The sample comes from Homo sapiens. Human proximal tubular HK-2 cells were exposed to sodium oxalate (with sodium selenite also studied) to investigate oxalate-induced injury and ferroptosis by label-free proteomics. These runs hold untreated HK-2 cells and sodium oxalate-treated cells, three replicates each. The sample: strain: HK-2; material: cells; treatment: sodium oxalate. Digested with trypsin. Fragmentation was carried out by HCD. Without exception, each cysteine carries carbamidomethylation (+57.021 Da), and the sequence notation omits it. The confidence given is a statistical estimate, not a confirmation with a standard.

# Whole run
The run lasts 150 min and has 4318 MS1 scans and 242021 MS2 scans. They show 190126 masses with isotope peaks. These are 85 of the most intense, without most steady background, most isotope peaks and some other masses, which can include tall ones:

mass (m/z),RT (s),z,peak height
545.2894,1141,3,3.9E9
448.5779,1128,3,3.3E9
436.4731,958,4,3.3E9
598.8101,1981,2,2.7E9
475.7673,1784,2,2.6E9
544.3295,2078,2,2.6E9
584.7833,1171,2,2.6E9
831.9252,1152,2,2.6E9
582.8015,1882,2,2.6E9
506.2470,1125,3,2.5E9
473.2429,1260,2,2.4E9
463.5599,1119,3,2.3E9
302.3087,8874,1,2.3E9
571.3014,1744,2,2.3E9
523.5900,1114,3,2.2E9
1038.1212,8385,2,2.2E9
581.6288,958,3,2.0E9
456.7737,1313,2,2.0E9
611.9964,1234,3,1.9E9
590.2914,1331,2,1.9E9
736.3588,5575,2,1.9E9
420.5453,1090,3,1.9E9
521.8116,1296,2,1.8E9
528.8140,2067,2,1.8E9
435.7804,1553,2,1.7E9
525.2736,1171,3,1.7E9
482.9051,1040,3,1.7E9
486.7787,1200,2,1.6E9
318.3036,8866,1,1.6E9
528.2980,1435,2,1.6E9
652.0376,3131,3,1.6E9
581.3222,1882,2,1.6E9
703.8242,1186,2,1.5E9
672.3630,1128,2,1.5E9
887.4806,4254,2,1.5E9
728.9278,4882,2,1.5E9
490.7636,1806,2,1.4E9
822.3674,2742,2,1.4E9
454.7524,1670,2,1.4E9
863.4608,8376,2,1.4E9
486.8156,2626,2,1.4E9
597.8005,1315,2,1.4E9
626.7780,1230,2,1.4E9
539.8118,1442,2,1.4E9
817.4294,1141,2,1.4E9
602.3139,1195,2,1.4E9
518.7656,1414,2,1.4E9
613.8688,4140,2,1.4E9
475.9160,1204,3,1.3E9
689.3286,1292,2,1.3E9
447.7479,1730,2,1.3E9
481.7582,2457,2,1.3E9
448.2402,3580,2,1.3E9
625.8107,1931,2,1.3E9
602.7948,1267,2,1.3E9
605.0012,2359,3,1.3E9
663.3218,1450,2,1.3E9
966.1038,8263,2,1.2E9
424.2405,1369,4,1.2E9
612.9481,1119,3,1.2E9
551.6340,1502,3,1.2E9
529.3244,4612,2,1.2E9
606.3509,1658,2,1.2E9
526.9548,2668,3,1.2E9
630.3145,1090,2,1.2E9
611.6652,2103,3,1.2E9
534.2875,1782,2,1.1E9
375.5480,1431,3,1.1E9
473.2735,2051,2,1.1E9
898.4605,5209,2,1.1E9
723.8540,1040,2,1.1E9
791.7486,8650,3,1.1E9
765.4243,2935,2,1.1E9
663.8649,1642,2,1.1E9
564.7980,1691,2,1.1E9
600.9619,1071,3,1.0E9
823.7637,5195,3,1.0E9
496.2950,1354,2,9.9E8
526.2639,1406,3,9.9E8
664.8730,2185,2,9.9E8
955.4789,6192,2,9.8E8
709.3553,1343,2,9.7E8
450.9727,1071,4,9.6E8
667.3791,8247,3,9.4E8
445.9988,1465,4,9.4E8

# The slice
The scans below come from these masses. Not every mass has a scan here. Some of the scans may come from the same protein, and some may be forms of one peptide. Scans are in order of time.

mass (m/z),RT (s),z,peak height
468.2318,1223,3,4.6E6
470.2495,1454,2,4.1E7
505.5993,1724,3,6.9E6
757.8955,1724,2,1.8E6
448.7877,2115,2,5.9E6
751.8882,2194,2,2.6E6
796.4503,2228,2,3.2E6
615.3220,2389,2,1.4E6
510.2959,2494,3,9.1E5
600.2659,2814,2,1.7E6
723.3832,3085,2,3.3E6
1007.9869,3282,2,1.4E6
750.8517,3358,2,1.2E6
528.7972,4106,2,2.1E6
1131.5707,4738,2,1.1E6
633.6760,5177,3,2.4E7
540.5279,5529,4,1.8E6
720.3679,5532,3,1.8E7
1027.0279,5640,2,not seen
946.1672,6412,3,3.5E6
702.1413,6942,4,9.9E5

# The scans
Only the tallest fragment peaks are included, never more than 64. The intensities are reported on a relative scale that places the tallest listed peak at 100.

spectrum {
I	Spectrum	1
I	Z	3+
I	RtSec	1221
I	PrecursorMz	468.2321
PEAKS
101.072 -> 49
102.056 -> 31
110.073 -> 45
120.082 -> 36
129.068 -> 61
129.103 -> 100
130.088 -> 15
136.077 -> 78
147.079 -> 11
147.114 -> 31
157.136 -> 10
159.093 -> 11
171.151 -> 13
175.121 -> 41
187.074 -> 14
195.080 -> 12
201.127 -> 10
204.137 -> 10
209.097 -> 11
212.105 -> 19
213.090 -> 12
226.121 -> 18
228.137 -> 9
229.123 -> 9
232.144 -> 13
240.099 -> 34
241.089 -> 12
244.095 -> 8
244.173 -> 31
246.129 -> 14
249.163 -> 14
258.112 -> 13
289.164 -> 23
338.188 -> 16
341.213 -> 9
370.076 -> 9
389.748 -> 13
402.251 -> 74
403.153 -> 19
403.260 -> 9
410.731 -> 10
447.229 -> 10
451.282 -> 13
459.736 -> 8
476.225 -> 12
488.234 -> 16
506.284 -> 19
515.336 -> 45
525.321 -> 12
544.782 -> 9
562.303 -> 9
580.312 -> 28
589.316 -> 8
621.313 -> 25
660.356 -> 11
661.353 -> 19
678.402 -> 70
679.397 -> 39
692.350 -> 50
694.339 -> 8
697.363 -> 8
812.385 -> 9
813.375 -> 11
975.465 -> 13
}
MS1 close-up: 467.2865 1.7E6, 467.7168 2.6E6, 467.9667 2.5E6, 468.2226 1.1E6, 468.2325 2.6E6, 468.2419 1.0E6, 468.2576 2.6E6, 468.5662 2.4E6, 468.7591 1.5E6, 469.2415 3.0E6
Assignments:
- a2+, 101.072
- Imm-E, 102.056
- Imm-H, 110.073
- b2+, 129.068
- y1-H2O+, 129.103
- y1-NH3+, 130.088
- Imm-Y, 136.077
- y1+, 147.114
- y2+, 204.137
- b3+, 244.095
- int. ADA, 258.112
- y4+, 447.229
- y8++, 488.234
- y9++, 544.782
- y6+, 697.363
- y7+, 812.385
- y8+, 975.465
Potential peptides:
1. GADAIYDHINEGK	high
Protein: Cytochrome b-c1 complex subunit 9 (UQCR10, Q9UDW1)

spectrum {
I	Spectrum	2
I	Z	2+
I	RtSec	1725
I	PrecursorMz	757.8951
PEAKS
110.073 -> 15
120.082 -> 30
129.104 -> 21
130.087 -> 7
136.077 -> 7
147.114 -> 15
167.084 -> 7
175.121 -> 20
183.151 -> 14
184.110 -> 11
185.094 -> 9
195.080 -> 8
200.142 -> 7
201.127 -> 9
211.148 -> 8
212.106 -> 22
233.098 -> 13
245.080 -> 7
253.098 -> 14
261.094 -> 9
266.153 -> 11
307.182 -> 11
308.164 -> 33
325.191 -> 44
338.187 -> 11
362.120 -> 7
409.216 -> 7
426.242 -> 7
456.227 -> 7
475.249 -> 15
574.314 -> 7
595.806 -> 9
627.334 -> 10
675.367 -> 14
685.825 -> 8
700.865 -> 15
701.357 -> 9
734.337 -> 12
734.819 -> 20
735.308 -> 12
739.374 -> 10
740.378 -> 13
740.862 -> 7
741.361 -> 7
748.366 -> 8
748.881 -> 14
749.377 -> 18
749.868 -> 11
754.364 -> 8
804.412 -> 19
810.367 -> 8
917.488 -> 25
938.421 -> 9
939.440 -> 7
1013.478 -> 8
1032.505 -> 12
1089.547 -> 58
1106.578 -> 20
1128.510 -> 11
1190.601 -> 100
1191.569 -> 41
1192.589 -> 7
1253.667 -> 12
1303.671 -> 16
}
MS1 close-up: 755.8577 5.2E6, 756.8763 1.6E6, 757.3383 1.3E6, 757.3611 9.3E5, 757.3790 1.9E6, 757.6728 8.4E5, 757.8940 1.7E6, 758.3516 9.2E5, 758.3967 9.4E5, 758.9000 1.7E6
Assignments:
- Imm-H, 110.073
- Imm-Y, 136.077
- y1+, 175.121
- int. PI-CO, 183.151
- a2+, 184.110
- b2-NH3+, 195.080
- int. TV, 201.127
- int. PI, 211.148
- b2+, 212.106
- b3-H2O+, 307.182
- b3-NH3+, 308.164
- b3+, 325.191
- y2+, 338.187
- b4-NH3+, 409.216
- b4+, 426.242
- y3+, 475.249
- y4+, 574.314
- y10++, 595.806
- y5+, 675.367
- y12++, 700.865
- prec-H2O++, 748.881
- prec-NH3++, 749.377
- y6+, 804.412
- y7+, 917.488
- y8+, 1032.505
- y9+, 1089.547
- y10+, 1190.601
- y11+, 1303.671
Potential peptides:
1. NPITGDLETVHYR	high
Protein: Prolyl 4-hydroxylase subunit alpha-1 (P4HA1, P13674)

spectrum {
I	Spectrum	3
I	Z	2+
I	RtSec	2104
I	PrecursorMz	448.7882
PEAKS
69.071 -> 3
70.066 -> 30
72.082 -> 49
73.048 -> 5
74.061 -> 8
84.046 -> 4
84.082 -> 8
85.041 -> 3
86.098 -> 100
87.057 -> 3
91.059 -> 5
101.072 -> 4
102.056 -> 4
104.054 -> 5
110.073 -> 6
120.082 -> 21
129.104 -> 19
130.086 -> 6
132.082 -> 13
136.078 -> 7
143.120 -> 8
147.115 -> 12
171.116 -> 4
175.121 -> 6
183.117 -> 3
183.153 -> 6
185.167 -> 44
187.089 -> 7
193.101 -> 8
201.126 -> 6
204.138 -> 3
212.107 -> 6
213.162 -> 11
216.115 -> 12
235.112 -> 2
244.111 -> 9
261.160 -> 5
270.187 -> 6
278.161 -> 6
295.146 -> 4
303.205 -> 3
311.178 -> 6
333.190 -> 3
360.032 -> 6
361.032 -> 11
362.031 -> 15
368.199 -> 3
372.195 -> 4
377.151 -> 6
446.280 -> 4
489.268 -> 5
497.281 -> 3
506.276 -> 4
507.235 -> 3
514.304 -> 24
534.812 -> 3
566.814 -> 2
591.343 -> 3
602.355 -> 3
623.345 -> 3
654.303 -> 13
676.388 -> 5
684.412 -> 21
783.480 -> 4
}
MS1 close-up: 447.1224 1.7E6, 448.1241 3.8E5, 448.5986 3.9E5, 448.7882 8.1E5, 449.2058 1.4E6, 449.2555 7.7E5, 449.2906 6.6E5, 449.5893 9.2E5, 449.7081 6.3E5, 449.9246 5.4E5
Assignments:
- Imm-P, 70.066
- Imm-V, 72.082
- Imm-K-NH3, 84.082
- Imm-L/I, 86.098
- Imm-N, 87.057
- y1-H2O+, 129.104
- y1-NH3+, 130.086
- int. GL-CO, 143.120
- y1+, 147.115
- int. GL, 171.116
- a2+, 185.167
- y2+, 204.138
- int. PN, 212.107
- b2+, 213.162
- b3+, 270.187
- y3+, 303.205
- int. PNV, 311.178
- int. PNVG, 368.199
- y5-NH3+, 497.281
- y5+, 514.304
- y7+, 684.412
- y8+, 783.480
Potential peptides:
1. IVGLPNVGK	high
Protein: Obg-like ATPase 1 (OLA1, Q9NTK5)

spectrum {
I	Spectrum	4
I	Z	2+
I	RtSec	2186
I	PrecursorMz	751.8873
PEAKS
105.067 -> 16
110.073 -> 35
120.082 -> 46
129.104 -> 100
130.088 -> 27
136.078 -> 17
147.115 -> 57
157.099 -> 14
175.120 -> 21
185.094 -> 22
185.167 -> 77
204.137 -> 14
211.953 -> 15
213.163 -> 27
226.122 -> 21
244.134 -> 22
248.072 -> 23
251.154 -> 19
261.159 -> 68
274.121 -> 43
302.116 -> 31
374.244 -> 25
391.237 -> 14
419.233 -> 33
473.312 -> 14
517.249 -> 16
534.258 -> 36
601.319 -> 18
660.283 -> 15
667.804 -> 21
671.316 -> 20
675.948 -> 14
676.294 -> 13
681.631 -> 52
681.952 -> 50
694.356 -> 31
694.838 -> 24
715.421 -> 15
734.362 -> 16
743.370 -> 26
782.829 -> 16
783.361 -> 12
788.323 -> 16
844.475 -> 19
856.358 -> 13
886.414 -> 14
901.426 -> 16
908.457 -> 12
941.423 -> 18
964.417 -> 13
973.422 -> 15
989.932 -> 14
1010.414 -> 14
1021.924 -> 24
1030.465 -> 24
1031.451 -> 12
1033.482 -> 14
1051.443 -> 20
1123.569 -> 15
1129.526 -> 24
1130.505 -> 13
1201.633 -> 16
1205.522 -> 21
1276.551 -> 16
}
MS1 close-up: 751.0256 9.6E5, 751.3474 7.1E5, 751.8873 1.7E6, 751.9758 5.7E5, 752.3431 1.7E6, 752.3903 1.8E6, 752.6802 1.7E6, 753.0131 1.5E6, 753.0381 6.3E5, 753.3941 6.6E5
Assignments:
- y1-H2O+, 129.104
- y1-NH3+, 130.088
- y1+, 147.115
- y2-NH3+, 244.134
- y2+, 261.159
- a2+, 274.121
- b2+, 302.116
- y3+, 374.244
- y4+, 473.312
- y10++, 601.319
- y11++, 694.356
- y6+, 715.421
- prec-NH3++, 743.370
- b6+, 788.323
- y7+, 844.475
- b7+, 901.426
- b8+, 1030.465
- b9+, 1129.526
- y10+, 1201.633
Potential peptides:
1. DWNDKEIEVLNK	high
Protein: Obg-like ATPase 1 (OLA1, Q9NTK5)

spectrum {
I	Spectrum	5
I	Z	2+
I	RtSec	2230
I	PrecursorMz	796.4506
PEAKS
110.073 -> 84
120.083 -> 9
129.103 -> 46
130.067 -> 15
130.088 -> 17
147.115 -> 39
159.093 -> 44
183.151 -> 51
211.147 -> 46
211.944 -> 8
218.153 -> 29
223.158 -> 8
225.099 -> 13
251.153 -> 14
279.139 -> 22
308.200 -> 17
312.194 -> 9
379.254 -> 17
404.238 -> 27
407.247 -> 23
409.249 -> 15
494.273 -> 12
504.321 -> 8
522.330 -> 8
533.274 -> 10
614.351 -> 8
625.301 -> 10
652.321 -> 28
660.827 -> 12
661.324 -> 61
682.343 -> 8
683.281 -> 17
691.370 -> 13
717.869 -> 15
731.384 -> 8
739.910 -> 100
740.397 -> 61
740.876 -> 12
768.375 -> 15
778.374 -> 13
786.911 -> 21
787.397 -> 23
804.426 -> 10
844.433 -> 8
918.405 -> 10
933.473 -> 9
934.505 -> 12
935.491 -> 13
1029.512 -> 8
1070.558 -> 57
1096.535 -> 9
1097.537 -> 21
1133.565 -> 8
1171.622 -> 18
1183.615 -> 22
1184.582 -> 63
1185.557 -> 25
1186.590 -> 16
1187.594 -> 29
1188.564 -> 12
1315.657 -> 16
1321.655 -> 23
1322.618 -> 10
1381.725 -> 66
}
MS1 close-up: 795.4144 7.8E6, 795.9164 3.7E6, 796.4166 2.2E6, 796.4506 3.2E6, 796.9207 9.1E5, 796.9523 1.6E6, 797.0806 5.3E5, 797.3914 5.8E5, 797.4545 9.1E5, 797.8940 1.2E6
Assignments:
- y1-H2O+, 129.103
- y1-NH3+, 130.088
- y1+, 147.115
- a2+, 183.151
- b2+, 211.147
- b3+, 308.200
- int. PLT, 312.194
- int. PPLT, 409.249
- b5-H2O+, 504.321
- b5+, 522.330
- y12++, 691.370
- y13-NH3++, 731.384
- y13++, 739.910
- y9+, 1070.558
- b10+, 1133.565
- y10+, 1171.622
- b11-H2O+, 1186.590
- b11-NH3+, 1187.594
- y12+, 1381.725
Potential peptides:
1. LPPLTPEQQEALQK	medium
Protein: Poly(U)-binding-splicing factor PUF60 (PUF60, Q9UHX1), if the peptide is right

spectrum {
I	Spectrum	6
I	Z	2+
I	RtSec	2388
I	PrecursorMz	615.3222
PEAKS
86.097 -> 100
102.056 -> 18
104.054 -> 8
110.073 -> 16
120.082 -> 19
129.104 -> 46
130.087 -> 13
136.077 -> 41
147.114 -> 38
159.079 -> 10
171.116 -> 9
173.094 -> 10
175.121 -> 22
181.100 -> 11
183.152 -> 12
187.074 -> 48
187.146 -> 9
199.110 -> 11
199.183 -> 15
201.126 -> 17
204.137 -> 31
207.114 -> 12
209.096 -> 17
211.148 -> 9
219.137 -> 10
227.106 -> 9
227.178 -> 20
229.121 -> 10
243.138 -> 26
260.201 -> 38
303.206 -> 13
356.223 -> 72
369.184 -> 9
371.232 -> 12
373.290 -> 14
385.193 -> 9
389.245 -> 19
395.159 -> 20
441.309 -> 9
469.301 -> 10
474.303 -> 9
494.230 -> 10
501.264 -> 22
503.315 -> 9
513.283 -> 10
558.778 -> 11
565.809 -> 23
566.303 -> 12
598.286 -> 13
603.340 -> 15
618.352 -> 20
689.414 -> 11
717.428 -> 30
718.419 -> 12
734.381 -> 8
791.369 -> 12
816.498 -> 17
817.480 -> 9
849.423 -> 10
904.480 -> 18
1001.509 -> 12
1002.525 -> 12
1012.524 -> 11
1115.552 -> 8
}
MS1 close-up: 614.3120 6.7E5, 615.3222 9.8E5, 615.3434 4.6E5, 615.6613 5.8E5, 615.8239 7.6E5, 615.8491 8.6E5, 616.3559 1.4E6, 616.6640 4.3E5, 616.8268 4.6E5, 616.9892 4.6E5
Assignments:
- Imm-L/I, 86.097
- Imm-E, 102.056
- y1-H2O+, 129.104
- y1-NH3+, 130.087
- y1+, 147.114
- a2+, 201.126
- b2+, 229.121
- y8++, 501.264
- y9++, 558.778
Potential peptides:
1. IDPLQNLCEK	medium
Protein: Endophilin-A2 (SH3GL1, Q99961), if the peptide is right

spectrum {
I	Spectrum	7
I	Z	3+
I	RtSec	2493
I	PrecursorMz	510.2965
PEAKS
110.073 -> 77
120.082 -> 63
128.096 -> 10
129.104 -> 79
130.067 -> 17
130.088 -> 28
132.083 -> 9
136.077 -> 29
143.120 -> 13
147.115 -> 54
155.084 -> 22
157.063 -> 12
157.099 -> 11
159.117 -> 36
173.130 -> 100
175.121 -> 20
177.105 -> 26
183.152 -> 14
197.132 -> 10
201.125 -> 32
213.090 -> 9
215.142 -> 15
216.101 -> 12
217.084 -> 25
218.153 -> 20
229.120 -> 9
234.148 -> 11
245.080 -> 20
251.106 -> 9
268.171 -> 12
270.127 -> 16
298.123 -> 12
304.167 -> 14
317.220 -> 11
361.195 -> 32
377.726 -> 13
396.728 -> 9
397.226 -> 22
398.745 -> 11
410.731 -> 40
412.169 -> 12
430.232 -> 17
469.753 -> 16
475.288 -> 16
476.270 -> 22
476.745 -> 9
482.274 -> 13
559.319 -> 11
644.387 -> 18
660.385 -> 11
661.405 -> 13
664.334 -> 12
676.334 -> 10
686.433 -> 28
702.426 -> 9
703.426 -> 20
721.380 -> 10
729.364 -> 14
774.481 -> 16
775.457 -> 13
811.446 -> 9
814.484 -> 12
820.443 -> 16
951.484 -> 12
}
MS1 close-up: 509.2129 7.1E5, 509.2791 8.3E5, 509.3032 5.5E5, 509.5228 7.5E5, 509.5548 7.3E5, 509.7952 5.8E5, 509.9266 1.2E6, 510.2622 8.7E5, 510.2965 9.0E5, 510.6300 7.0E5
Assignments:
- Imm-H, 110.073
- y1-H2O+, 129.104
- y1-NH3+, 130.088
- y1+, 147.115
- y3++, 159.117
- y2-NH3+, 201.125
- y2+, 218.153
- y3+, 317.220
- b7++, 377.726
- y9-NH3++, 476.745
- y6+, 644.387
Potential peptides:
1. HPLLVGHMPVMVAK	fairly high
Protein: Rho guanine nucleotide exchange factor 10 (ARHGEF10, O15013)

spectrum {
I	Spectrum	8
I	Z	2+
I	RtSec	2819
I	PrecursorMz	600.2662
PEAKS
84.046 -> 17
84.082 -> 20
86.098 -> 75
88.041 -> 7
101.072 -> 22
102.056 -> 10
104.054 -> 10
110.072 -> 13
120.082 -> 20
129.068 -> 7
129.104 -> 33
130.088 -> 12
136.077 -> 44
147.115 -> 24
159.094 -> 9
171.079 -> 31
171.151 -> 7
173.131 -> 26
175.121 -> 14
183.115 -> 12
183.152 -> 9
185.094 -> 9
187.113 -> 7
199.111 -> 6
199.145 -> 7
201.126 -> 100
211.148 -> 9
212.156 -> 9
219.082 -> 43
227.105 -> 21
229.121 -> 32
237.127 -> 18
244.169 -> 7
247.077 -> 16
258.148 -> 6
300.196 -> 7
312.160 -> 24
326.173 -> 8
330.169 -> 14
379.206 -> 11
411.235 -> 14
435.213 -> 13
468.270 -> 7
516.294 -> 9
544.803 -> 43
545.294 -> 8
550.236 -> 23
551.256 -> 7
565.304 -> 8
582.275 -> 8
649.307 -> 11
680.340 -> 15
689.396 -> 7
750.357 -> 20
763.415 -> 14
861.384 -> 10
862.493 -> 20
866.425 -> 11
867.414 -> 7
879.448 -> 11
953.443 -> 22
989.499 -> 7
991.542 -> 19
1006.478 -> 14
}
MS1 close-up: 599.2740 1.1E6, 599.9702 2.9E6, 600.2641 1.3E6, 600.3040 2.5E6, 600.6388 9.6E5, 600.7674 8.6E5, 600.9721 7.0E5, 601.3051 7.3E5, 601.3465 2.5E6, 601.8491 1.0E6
Assignments:
- Imm-K-NH3, 84.082
- a1+, 88.041
- Imm-M, 104.054
- y1-H2O+, 129.104
- y1-NH3+, 130.088
- y1+, 147.115
- Imm-W, 159.094
- a2+, 219.082
- b2+, 247.077
- y3+, 379.206
- y5+, 565.304
- y6+, 680.340
- y7+, 866.425
- y8+, 953.443
Potential peptides:
1. DMSWDSVTMK	fairly high
Protein: Poly(U)-binding-splicing factor PUF60 (PUF60, Q9UHX1)

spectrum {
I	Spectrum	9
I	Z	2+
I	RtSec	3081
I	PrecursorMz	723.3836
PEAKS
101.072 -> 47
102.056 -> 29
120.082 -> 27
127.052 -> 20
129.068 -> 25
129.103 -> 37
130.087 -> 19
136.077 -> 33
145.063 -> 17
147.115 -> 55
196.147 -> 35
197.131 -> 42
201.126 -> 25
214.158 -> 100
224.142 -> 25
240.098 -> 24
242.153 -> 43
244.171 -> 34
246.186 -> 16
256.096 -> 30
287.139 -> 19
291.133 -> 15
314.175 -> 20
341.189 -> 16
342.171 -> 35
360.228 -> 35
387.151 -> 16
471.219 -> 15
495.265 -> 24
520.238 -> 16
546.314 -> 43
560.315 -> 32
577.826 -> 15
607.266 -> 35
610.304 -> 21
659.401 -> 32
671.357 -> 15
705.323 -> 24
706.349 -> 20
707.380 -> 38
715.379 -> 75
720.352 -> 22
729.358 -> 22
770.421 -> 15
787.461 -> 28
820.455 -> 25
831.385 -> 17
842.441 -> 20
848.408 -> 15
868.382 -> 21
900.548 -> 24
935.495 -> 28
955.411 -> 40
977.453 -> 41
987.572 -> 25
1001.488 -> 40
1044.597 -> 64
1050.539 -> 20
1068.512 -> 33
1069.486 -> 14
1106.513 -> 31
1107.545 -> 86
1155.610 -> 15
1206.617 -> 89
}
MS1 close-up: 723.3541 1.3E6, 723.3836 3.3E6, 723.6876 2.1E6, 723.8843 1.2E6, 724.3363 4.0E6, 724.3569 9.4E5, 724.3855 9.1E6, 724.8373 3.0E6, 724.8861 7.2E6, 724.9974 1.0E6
Assignments:
- Imm-Q, 101.072
- Imm-E, 102.056
- b2-H2O+, 127.052
- y1-H2O+, 129.103
- y1-NH3+, 130.087
- b2+, 145.063
- y1+, 147.115
- y2+, 246.186
- b3-H2O+, 256.096
- y3+, 360.228
- y4+, 546.314
- y10-H2O++, 577.826
- y5+, 659.401
- y6-NH3+, 770.421
- y6+, 787.461
- y7+, 900.548
- y8+, 987.572
- y9+, 1044.597
- b10-H2O+, 1068.512
Potential peptides:
1. GSEQGSLQLWNVK	high
Protein: WD repeat-containing protein 36 (WDR36, Q8NI36)

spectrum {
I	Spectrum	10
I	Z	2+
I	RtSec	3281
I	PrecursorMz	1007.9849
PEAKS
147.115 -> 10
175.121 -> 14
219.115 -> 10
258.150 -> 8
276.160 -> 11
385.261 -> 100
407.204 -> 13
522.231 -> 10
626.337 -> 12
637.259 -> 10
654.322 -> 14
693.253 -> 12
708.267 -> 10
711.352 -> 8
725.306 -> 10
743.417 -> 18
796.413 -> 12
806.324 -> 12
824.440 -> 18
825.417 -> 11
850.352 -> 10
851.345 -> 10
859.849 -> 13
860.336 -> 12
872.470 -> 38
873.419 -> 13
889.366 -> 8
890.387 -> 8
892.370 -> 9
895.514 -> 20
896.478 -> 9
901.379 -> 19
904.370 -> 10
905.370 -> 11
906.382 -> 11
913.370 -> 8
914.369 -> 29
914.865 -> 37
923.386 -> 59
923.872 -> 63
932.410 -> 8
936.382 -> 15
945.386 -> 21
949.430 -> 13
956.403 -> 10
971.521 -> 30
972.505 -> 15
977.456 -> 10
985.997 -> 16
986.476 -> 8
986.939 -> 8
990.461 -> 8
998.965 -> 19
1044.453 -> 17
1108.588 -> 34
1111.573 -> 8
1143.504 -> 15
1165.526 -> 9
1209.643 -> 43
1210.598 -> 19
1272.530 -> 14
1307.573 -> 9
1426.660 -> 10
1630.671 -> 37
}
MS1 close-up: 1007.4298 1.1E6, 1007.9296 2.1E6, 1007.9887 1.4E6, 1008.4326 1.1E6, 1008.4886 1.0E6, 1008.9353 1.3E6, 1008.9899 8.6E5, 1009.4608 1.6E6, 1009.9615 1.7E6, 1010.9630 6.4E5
Assignments:
- y1+, 175.121
- b2+, 219.115
- y3+, 385.261
- b6+, 693.253
- y7+, 743.417
- b7+, 806.324
- y8+, 872.470
- b8-H2O+, 889.366
- y9+, 971.521
- prec-H2O++, 998.965
- b9+, 1044.453
- y10+, 1108.588
- b10+, 1143.504
- y11+, 1209.643
- b11+, 1272.530
- b15+, 1630.671
Potential peptides:
1. AFEDDDITHVEGSVDPIR	fairly high
Protein: Obg-like ATPase 1 (OLA1, Q9NTK5)

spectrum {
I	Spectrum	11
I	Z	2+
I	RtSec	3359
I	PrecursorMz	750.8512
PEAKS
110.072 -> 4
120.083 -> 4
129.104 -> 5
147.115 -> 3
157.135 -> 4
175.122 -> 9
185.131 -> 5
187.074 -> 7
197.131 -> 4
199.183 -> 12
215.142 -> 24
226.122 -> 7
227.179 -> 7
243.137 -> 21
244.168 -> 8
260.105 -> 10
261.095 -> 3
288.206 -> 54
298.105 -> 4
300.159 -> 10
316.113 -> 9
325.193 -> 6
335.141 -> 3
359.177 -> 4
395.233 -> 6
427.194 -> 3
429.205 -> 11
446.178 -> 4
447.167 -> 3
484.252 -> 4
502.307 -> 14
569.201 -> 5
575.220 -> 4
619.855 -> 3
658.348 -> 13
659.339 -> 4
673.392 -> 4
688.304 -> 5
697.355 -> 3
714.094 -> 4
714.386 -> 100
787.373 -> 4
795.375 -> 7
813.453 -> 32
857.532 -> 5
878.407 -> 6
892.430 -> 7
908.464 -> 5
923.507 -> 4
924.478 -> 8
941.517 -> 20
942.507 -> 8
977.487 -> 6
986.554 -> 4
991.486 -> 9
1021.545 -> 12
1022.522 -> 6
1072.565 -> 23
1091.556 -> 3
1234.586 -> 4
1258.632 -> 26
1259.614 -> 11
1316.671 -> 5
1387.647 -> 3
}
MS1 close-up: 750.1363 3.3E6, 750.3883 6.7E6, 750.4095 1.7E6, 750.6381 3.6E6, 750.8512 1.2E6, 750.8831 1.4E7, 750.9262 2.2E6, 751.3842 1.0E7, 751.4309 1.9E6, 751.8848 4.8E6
Assignments: none made
Potential peptides: no confident match

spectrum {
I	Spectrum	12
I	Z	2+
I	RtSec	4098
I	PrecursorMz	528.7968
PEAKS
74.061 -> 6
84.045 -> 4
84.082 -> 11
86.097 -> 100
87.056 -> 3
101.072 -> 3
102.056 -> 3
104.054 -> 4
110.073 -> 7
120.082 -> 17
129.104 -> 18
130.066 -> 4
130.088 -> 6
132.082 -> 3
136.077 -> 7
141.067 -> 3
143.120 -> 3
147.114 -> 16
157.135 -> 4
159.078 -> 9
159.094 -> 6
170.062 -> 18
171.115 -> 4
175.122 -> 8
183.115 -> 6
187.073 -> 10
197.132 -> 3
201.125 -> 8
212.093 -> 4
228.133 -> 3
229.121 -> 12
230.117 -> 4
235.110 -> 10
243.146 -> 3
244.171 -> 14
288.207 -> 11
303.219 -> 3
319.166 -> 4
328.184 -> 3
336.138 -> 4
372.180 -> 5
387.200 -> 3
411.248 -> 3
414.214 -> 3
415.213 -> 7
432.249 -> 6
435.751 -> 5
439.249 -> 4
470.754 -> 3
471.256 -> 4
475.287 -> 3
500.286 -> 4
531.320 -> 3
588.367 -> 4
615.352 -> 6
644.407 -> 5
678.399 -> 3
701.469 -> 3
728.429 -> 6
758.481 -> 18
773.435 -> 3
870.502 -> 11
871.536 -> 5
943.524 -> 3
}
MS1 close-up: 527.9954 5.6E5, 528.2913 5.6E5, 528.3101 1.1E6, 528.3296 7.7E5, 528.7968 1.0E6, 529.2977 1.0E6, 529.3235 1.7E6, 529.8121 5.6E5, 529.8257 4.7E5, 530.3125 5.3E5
Assignments:
- Imm-E-H2O, 84.045
- Imm-K-NH3, 84.082
- Imm-L/I, 86.097
- Imm-E, 102.056
- y1-H2O+, 129.104
- y1-NH3+, 130.088
- y1+, 147.114
- Imm-W, 159.094
- y3+, 319.166
- y4+, 432.249
- y8++, 435.751
- y5+, 531.320
- y6+, 644.407
- y7+, 773.435
- y8+, 870.502
Potential peptides:
1. WPELVIGDK	high
Protein: NudC domain-containing protein 1 (NUDCD1, Q96RS6)

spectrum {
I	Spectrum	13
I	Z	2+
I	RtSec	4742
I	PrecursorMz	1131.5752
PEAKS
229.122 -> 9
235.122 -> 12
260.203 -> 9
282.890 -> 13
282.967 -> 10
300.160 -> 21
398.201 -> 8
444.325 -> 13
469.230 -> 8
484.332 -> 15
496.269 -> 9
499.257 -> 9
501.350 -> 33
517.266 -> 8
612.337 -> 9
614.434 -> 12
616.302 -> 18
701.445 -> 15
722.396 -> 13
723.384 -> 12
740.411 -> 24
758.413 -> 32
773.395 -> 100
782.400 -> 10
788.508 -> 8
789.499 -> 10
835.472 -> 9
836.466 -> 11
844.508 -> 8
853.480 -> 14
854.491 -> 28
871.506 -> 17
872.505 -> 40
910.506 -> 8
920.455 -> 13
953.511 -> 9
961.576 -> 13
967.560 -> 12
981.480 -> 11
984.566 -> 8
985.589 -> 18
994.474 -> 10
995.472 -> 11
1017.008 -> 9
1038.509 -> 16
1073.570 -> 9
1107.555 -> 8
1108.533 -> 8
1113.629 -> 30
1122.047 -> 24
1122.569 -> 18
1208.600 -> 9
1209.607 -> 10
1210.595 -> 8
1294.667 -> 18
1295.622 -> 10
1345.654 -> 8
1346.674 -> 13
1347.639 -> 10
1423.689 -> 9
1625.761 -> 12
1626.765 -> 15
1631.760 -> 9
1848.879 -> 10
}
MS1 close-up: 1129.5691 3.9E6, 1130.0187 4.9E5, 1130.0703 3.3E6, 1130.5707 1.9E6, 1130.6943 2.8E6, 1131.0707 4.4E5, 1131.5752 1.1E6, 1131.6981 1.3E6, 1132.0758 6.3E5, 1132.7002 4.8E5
Assignments:
- y4+, 496.269
- y6-H2O+, 722.396
- y6-NH3+, 723.384
- y6+, 740.411
- y7-H2O+, 835.472
- y7-NH3+, 836.466
- y7+, 853.480
- y8+, 910.506
- y18-NH3++, 981.480
- y19++, 1038.509
- prec-H2O++, 1122.569
- y13+, 1423.689
- b18-NH3+, 1848.879
Potential peptides:
1. SVPHYAAIEPDGN[+0.9840]GLMIVSYK	low
Protein: NudC domain-containing protein 1 (NUDCD1, Q96RS6), if the peptide is right

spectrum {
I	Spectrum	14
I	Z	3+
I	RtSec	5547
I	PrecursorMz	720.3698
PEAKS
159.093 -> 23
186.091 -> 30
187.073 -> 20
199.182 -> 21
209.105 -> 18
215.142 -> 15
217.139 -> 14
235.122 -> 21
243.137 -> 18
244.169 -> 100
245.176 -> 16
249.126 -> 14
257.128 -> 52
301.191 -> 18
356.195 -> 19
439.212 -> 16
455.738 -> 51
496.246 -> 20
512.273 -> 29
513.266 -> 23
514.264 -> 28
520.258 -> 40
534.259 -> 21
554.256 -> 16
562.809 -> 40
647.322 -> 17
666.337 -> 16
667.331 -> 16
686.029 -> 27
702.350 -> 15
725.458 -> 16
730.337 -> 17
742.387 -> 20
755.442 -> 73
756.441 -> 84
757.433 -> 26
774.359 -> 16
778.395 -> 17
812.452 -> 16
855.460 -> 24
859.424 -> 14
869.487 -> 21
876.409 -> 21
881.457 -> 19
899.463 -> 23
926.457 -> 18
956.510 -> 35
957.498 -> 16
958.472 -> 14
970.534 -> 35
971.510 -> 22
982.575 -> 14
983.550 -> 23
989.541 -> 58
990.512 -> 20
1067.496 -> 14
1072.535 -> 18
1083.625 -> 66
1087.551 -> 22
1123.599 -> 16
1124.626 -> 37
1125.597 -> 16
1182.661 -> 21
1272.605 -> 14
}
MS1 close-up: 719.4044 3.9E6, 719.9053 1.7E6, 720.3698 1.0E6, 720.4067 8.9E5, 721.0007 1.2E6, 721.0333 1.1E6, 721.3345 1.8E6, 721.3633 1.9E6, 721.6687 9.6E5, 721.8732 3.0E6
Assignments:
- b2+, 235.122
- y4-NH3++, 249.126
- b4+, 439.212
- y4+, 514.264
- b7+, 774.359
- y14-H2O++, 778.395
- y7+, 855.460
- b9-H2O+, 926.457
- y8+, 956.510
- b10+, 1072.535
- y9+, 1087.551
Potential peptides:
1. HPGFFTSIGQMTDLIHTEK	fairly high
Protein: Prolyl 4-hydroxylase subunit alpha-1 (P4HA1, P13674)

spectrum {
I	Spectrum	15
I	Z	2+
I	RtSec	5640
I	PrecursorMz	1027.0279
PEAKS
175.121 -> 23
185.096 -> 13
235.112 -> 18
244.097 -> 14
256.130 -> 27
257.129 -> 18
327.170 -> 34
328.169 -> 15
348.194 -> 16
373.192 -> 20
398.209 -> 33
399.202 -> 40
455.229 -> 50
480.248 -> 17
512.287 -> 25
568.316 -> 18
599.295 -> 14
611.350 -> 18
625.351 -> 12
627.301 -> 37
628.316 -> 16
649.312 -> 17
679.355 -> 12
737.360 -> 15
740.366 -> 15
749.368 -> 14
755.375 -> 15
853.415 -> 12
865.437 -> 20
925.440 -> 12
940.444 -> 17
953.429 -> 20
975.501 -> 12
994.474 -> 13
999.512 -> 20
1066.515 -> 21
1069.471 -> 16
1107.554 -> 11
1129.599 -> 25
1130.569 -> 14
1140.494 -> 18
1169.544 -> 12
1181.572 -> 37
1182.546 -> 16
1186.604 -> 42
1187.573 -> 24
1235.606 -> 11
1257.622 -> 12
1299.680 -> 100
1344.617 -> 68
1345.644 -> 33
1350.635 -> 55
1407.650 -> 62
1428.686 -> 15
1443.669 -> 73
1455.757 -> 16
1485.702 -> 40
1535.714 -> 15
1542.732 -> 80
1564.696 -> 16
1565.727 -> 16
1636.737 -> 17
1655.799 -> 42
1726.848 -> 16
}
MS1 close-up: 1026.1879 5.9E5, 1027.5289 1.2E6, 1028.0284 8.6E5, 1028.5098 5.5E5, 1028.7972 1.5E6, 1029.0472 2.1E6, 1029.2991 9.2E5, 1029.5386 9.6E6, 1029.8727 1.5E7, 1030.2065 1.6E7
Assignments:
- y1+, 175.121
- b2+, 185.096
- int. AGD, 244.097
- b3+, 256.130
- b4+, 327.170
- b5+, 398.209
- b6+, 455.229
- b7+, 568.316
- y14-NH3++, 649.312
- y9+, 975.501
- y12-NH3+, 1169.544
- y12+, 1186.604
- y13+, 1257.622
- y16+, 1428.686
- y17+, 1485.702
- y19+, 1655.799
- y20+, 1726.848
Potential peptides:
1. [+42.0106]-AAAAAGLGGGGAGPGPEAGDFLAR	fairly high
Protein: 40-kDa huntingtin-associated protein (F8A1, P23610)

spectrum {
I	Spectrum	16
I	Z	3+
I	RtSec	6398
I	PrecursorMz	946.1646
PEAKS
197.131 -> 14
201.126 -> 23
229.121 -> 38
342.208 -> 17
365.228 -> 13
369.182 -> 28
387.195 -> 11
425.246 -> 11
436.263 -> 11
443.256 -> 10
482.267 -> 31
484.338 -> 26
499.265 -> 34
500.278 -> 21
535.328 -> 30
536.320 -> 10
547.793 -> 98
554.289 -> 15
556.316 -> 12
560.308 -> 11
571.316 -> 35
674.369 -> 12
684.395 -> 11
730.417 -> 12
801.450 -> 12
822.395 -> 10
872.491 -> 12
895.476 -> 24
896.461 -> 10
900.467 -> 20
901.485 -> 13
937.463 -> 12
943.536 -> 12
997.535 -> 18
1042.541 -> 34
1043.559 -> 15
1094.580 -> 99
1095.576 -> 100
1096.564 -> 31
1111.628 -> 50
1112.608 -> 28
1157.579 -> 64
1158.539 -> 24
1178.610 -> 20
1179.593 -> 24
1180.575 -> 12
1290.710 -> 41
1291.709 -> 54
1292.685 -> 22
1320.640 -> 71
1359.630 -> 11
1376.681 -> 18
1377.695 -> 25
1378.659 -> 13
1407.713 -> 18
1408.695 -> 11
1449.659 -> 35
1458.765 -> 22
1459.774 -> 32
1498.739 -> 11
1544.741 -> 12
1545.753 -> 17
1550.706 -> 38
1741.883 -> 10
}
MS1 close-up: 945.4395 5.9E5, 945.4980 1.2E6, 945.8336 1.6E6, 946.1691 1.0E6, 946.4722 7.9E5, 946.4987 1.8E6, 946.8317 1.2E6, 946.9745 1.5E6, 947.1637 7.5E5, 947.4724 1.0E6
Assignments:
- b4-H2O+, 369.182
- b4+, 387.195
- b5-H2O+, 482.267
- y12-NH3++, 499.265
- b5+, 500.278
- y13-NH3++, 547.793
- y13++, 556.316
- y6+, 560.308
- b6+, 571.316
- b7+, 684.395
- y8+, 730.417
- y9+, 801.450
- y10+, 872.491
- y11+, 943.536
- y12-NH3+, 997.535
- y13-NH3+, 1094.580
- y13-NH3+ M+1, 1095.576
- y13+, 1111.628
- b14-H2O+, 1377.695
- y18+, 1498.739
Potential peptides:
1. [+42.0106]-ATATIALQVNGQQGGGSEPAAAAAVVAAGDK	fairly high
Protein: Poly(U)-binding-splicing factor PUF60 (PUF60, Q9UHX1)

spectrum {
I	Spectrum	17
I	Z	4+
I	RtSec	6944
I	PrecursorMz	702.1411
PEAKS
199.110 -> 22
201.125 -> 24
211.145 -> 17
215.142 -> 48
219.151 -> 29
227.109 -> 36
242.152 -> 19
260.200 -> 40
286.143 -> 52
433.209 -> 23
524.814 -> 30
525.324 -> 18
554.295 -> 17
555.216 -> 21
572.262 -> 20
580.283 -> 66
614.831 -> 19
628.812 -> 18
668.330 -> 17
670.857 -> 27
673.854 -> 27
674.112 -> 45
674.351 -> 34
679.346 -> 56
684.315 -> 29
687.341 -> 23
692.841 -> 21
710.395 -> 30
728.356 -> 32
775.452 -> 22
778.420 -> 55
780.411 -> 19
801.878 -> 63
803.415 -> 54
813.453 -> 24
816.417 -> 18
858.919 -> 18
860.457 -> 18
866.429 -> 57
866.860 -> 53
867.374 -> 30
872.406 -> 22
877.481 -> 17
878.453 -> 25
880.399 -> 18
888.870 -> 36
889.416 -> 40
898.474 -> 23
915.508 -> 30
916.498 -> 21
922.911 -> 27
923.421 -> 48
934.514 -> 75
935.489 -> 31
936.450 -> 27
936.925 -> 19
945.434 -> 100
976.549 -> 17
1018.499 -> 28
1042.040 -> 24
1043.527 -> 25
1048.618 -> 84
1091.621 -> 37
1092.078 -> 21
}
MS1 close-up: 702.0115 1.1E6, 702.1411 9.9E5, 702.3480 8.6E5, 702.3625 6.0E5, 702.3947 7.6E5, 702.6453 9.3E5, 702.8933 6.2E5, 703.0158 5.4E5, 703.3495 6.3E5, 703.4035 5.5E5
Assignments:
- b2+, 211.145
- y2+, 260.200
- y9++, 524.814
- b11++, 628.812
- y12-NH3++, 710.395
- y13++, 775.452
- b21+++, 816.417
- y9+, 1048.618
Potential peptides:
1. LPEDSTKEDIQIQFLPDHINIVLK	low
Protein: NudC domain-containing protein 1 (NUDCD1, Q96RS6), if the peptide is right

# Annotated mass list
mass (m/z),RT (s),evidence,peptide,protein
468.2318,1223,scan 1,GADAIYDHINEGK,UQCR10
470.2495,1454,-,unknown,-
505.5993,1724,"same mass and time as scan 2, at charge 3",NPITGDLETVHYR,P4HA1
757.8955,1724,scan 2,NPITGDLETVHYR,P4HA1
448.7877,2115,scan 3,IVGLPNVGK,OLA1
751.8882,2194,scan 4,DWNDKEIEVLNK,OLA1
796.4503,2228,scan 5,LPPLTPEQQEALQK (uncertain),"PUF60, if the peptide is right"
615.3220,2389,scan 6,IDPLQNLCEK (uncertain),"SH3GL1, if the peptide is right"
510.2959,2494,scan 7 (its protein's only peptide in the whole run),HPLLVGHMPVMVAK,ARHGEF10 (rests on one peptide)
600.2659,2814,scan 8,DMSWDSVTMK,PUF60
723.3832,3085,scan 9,GSEQGSLQLWNVK,WDR36
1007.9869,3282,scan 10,AFEDDDITHVEGSVDPIR,OLA1
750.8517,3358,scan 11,unknown,-
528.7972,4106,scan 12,WPELVIGDK,NUDCD1
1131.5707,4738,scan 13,SVPHYAAIEPDGN[+0.9840]GLMIVSYK (uncertain),"NUDCD1, if the peptide is right"
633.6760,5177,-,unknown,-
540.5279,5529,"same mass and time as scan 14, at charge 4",HPGFFTSIGQMTDLIHTEK,P4HA1
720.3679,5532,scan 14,HPGFFTSIGQMTDLIHTEK,P4HA1
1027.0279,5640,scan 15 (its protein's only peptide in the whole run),[+42.0106]-AAAAAGLGGGGAGPGPEAGDFLAR,F8A1 (rests on one peptide)
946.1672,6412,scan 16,[+42.0106]-ATATIALQVNGQQGGGSEPAAAAAVVAAGDK,PUF60
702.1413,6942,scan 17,LPEDSTKEDIQIQFLPDHINIVLK (uncertain),"NUDCD1, if the peptide is right"

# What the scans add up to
- Scans 2 and 14: 2 peptides of Prolyl 4-hydroxylase subunit alpha-1 (P4HA1, P13674). These scans cover residues 18-36 and 367-379 of its 534 residues.
- Scans 3, 4 and 10: 3 peptides of Obg-like ATPase 1 (OLA1, Q9NTK5). These scans cover residues 27-35, 126-143 and 205-216 of its 396 residues.
- Scans 8 and 16: 2 peptides of Poly(U)-binding-splicing factor PUF60 (PUF60, Q9UHX1). These scans cover residues 2-32 and 159-168 of its 559 residues. Scan 5 may belong here too.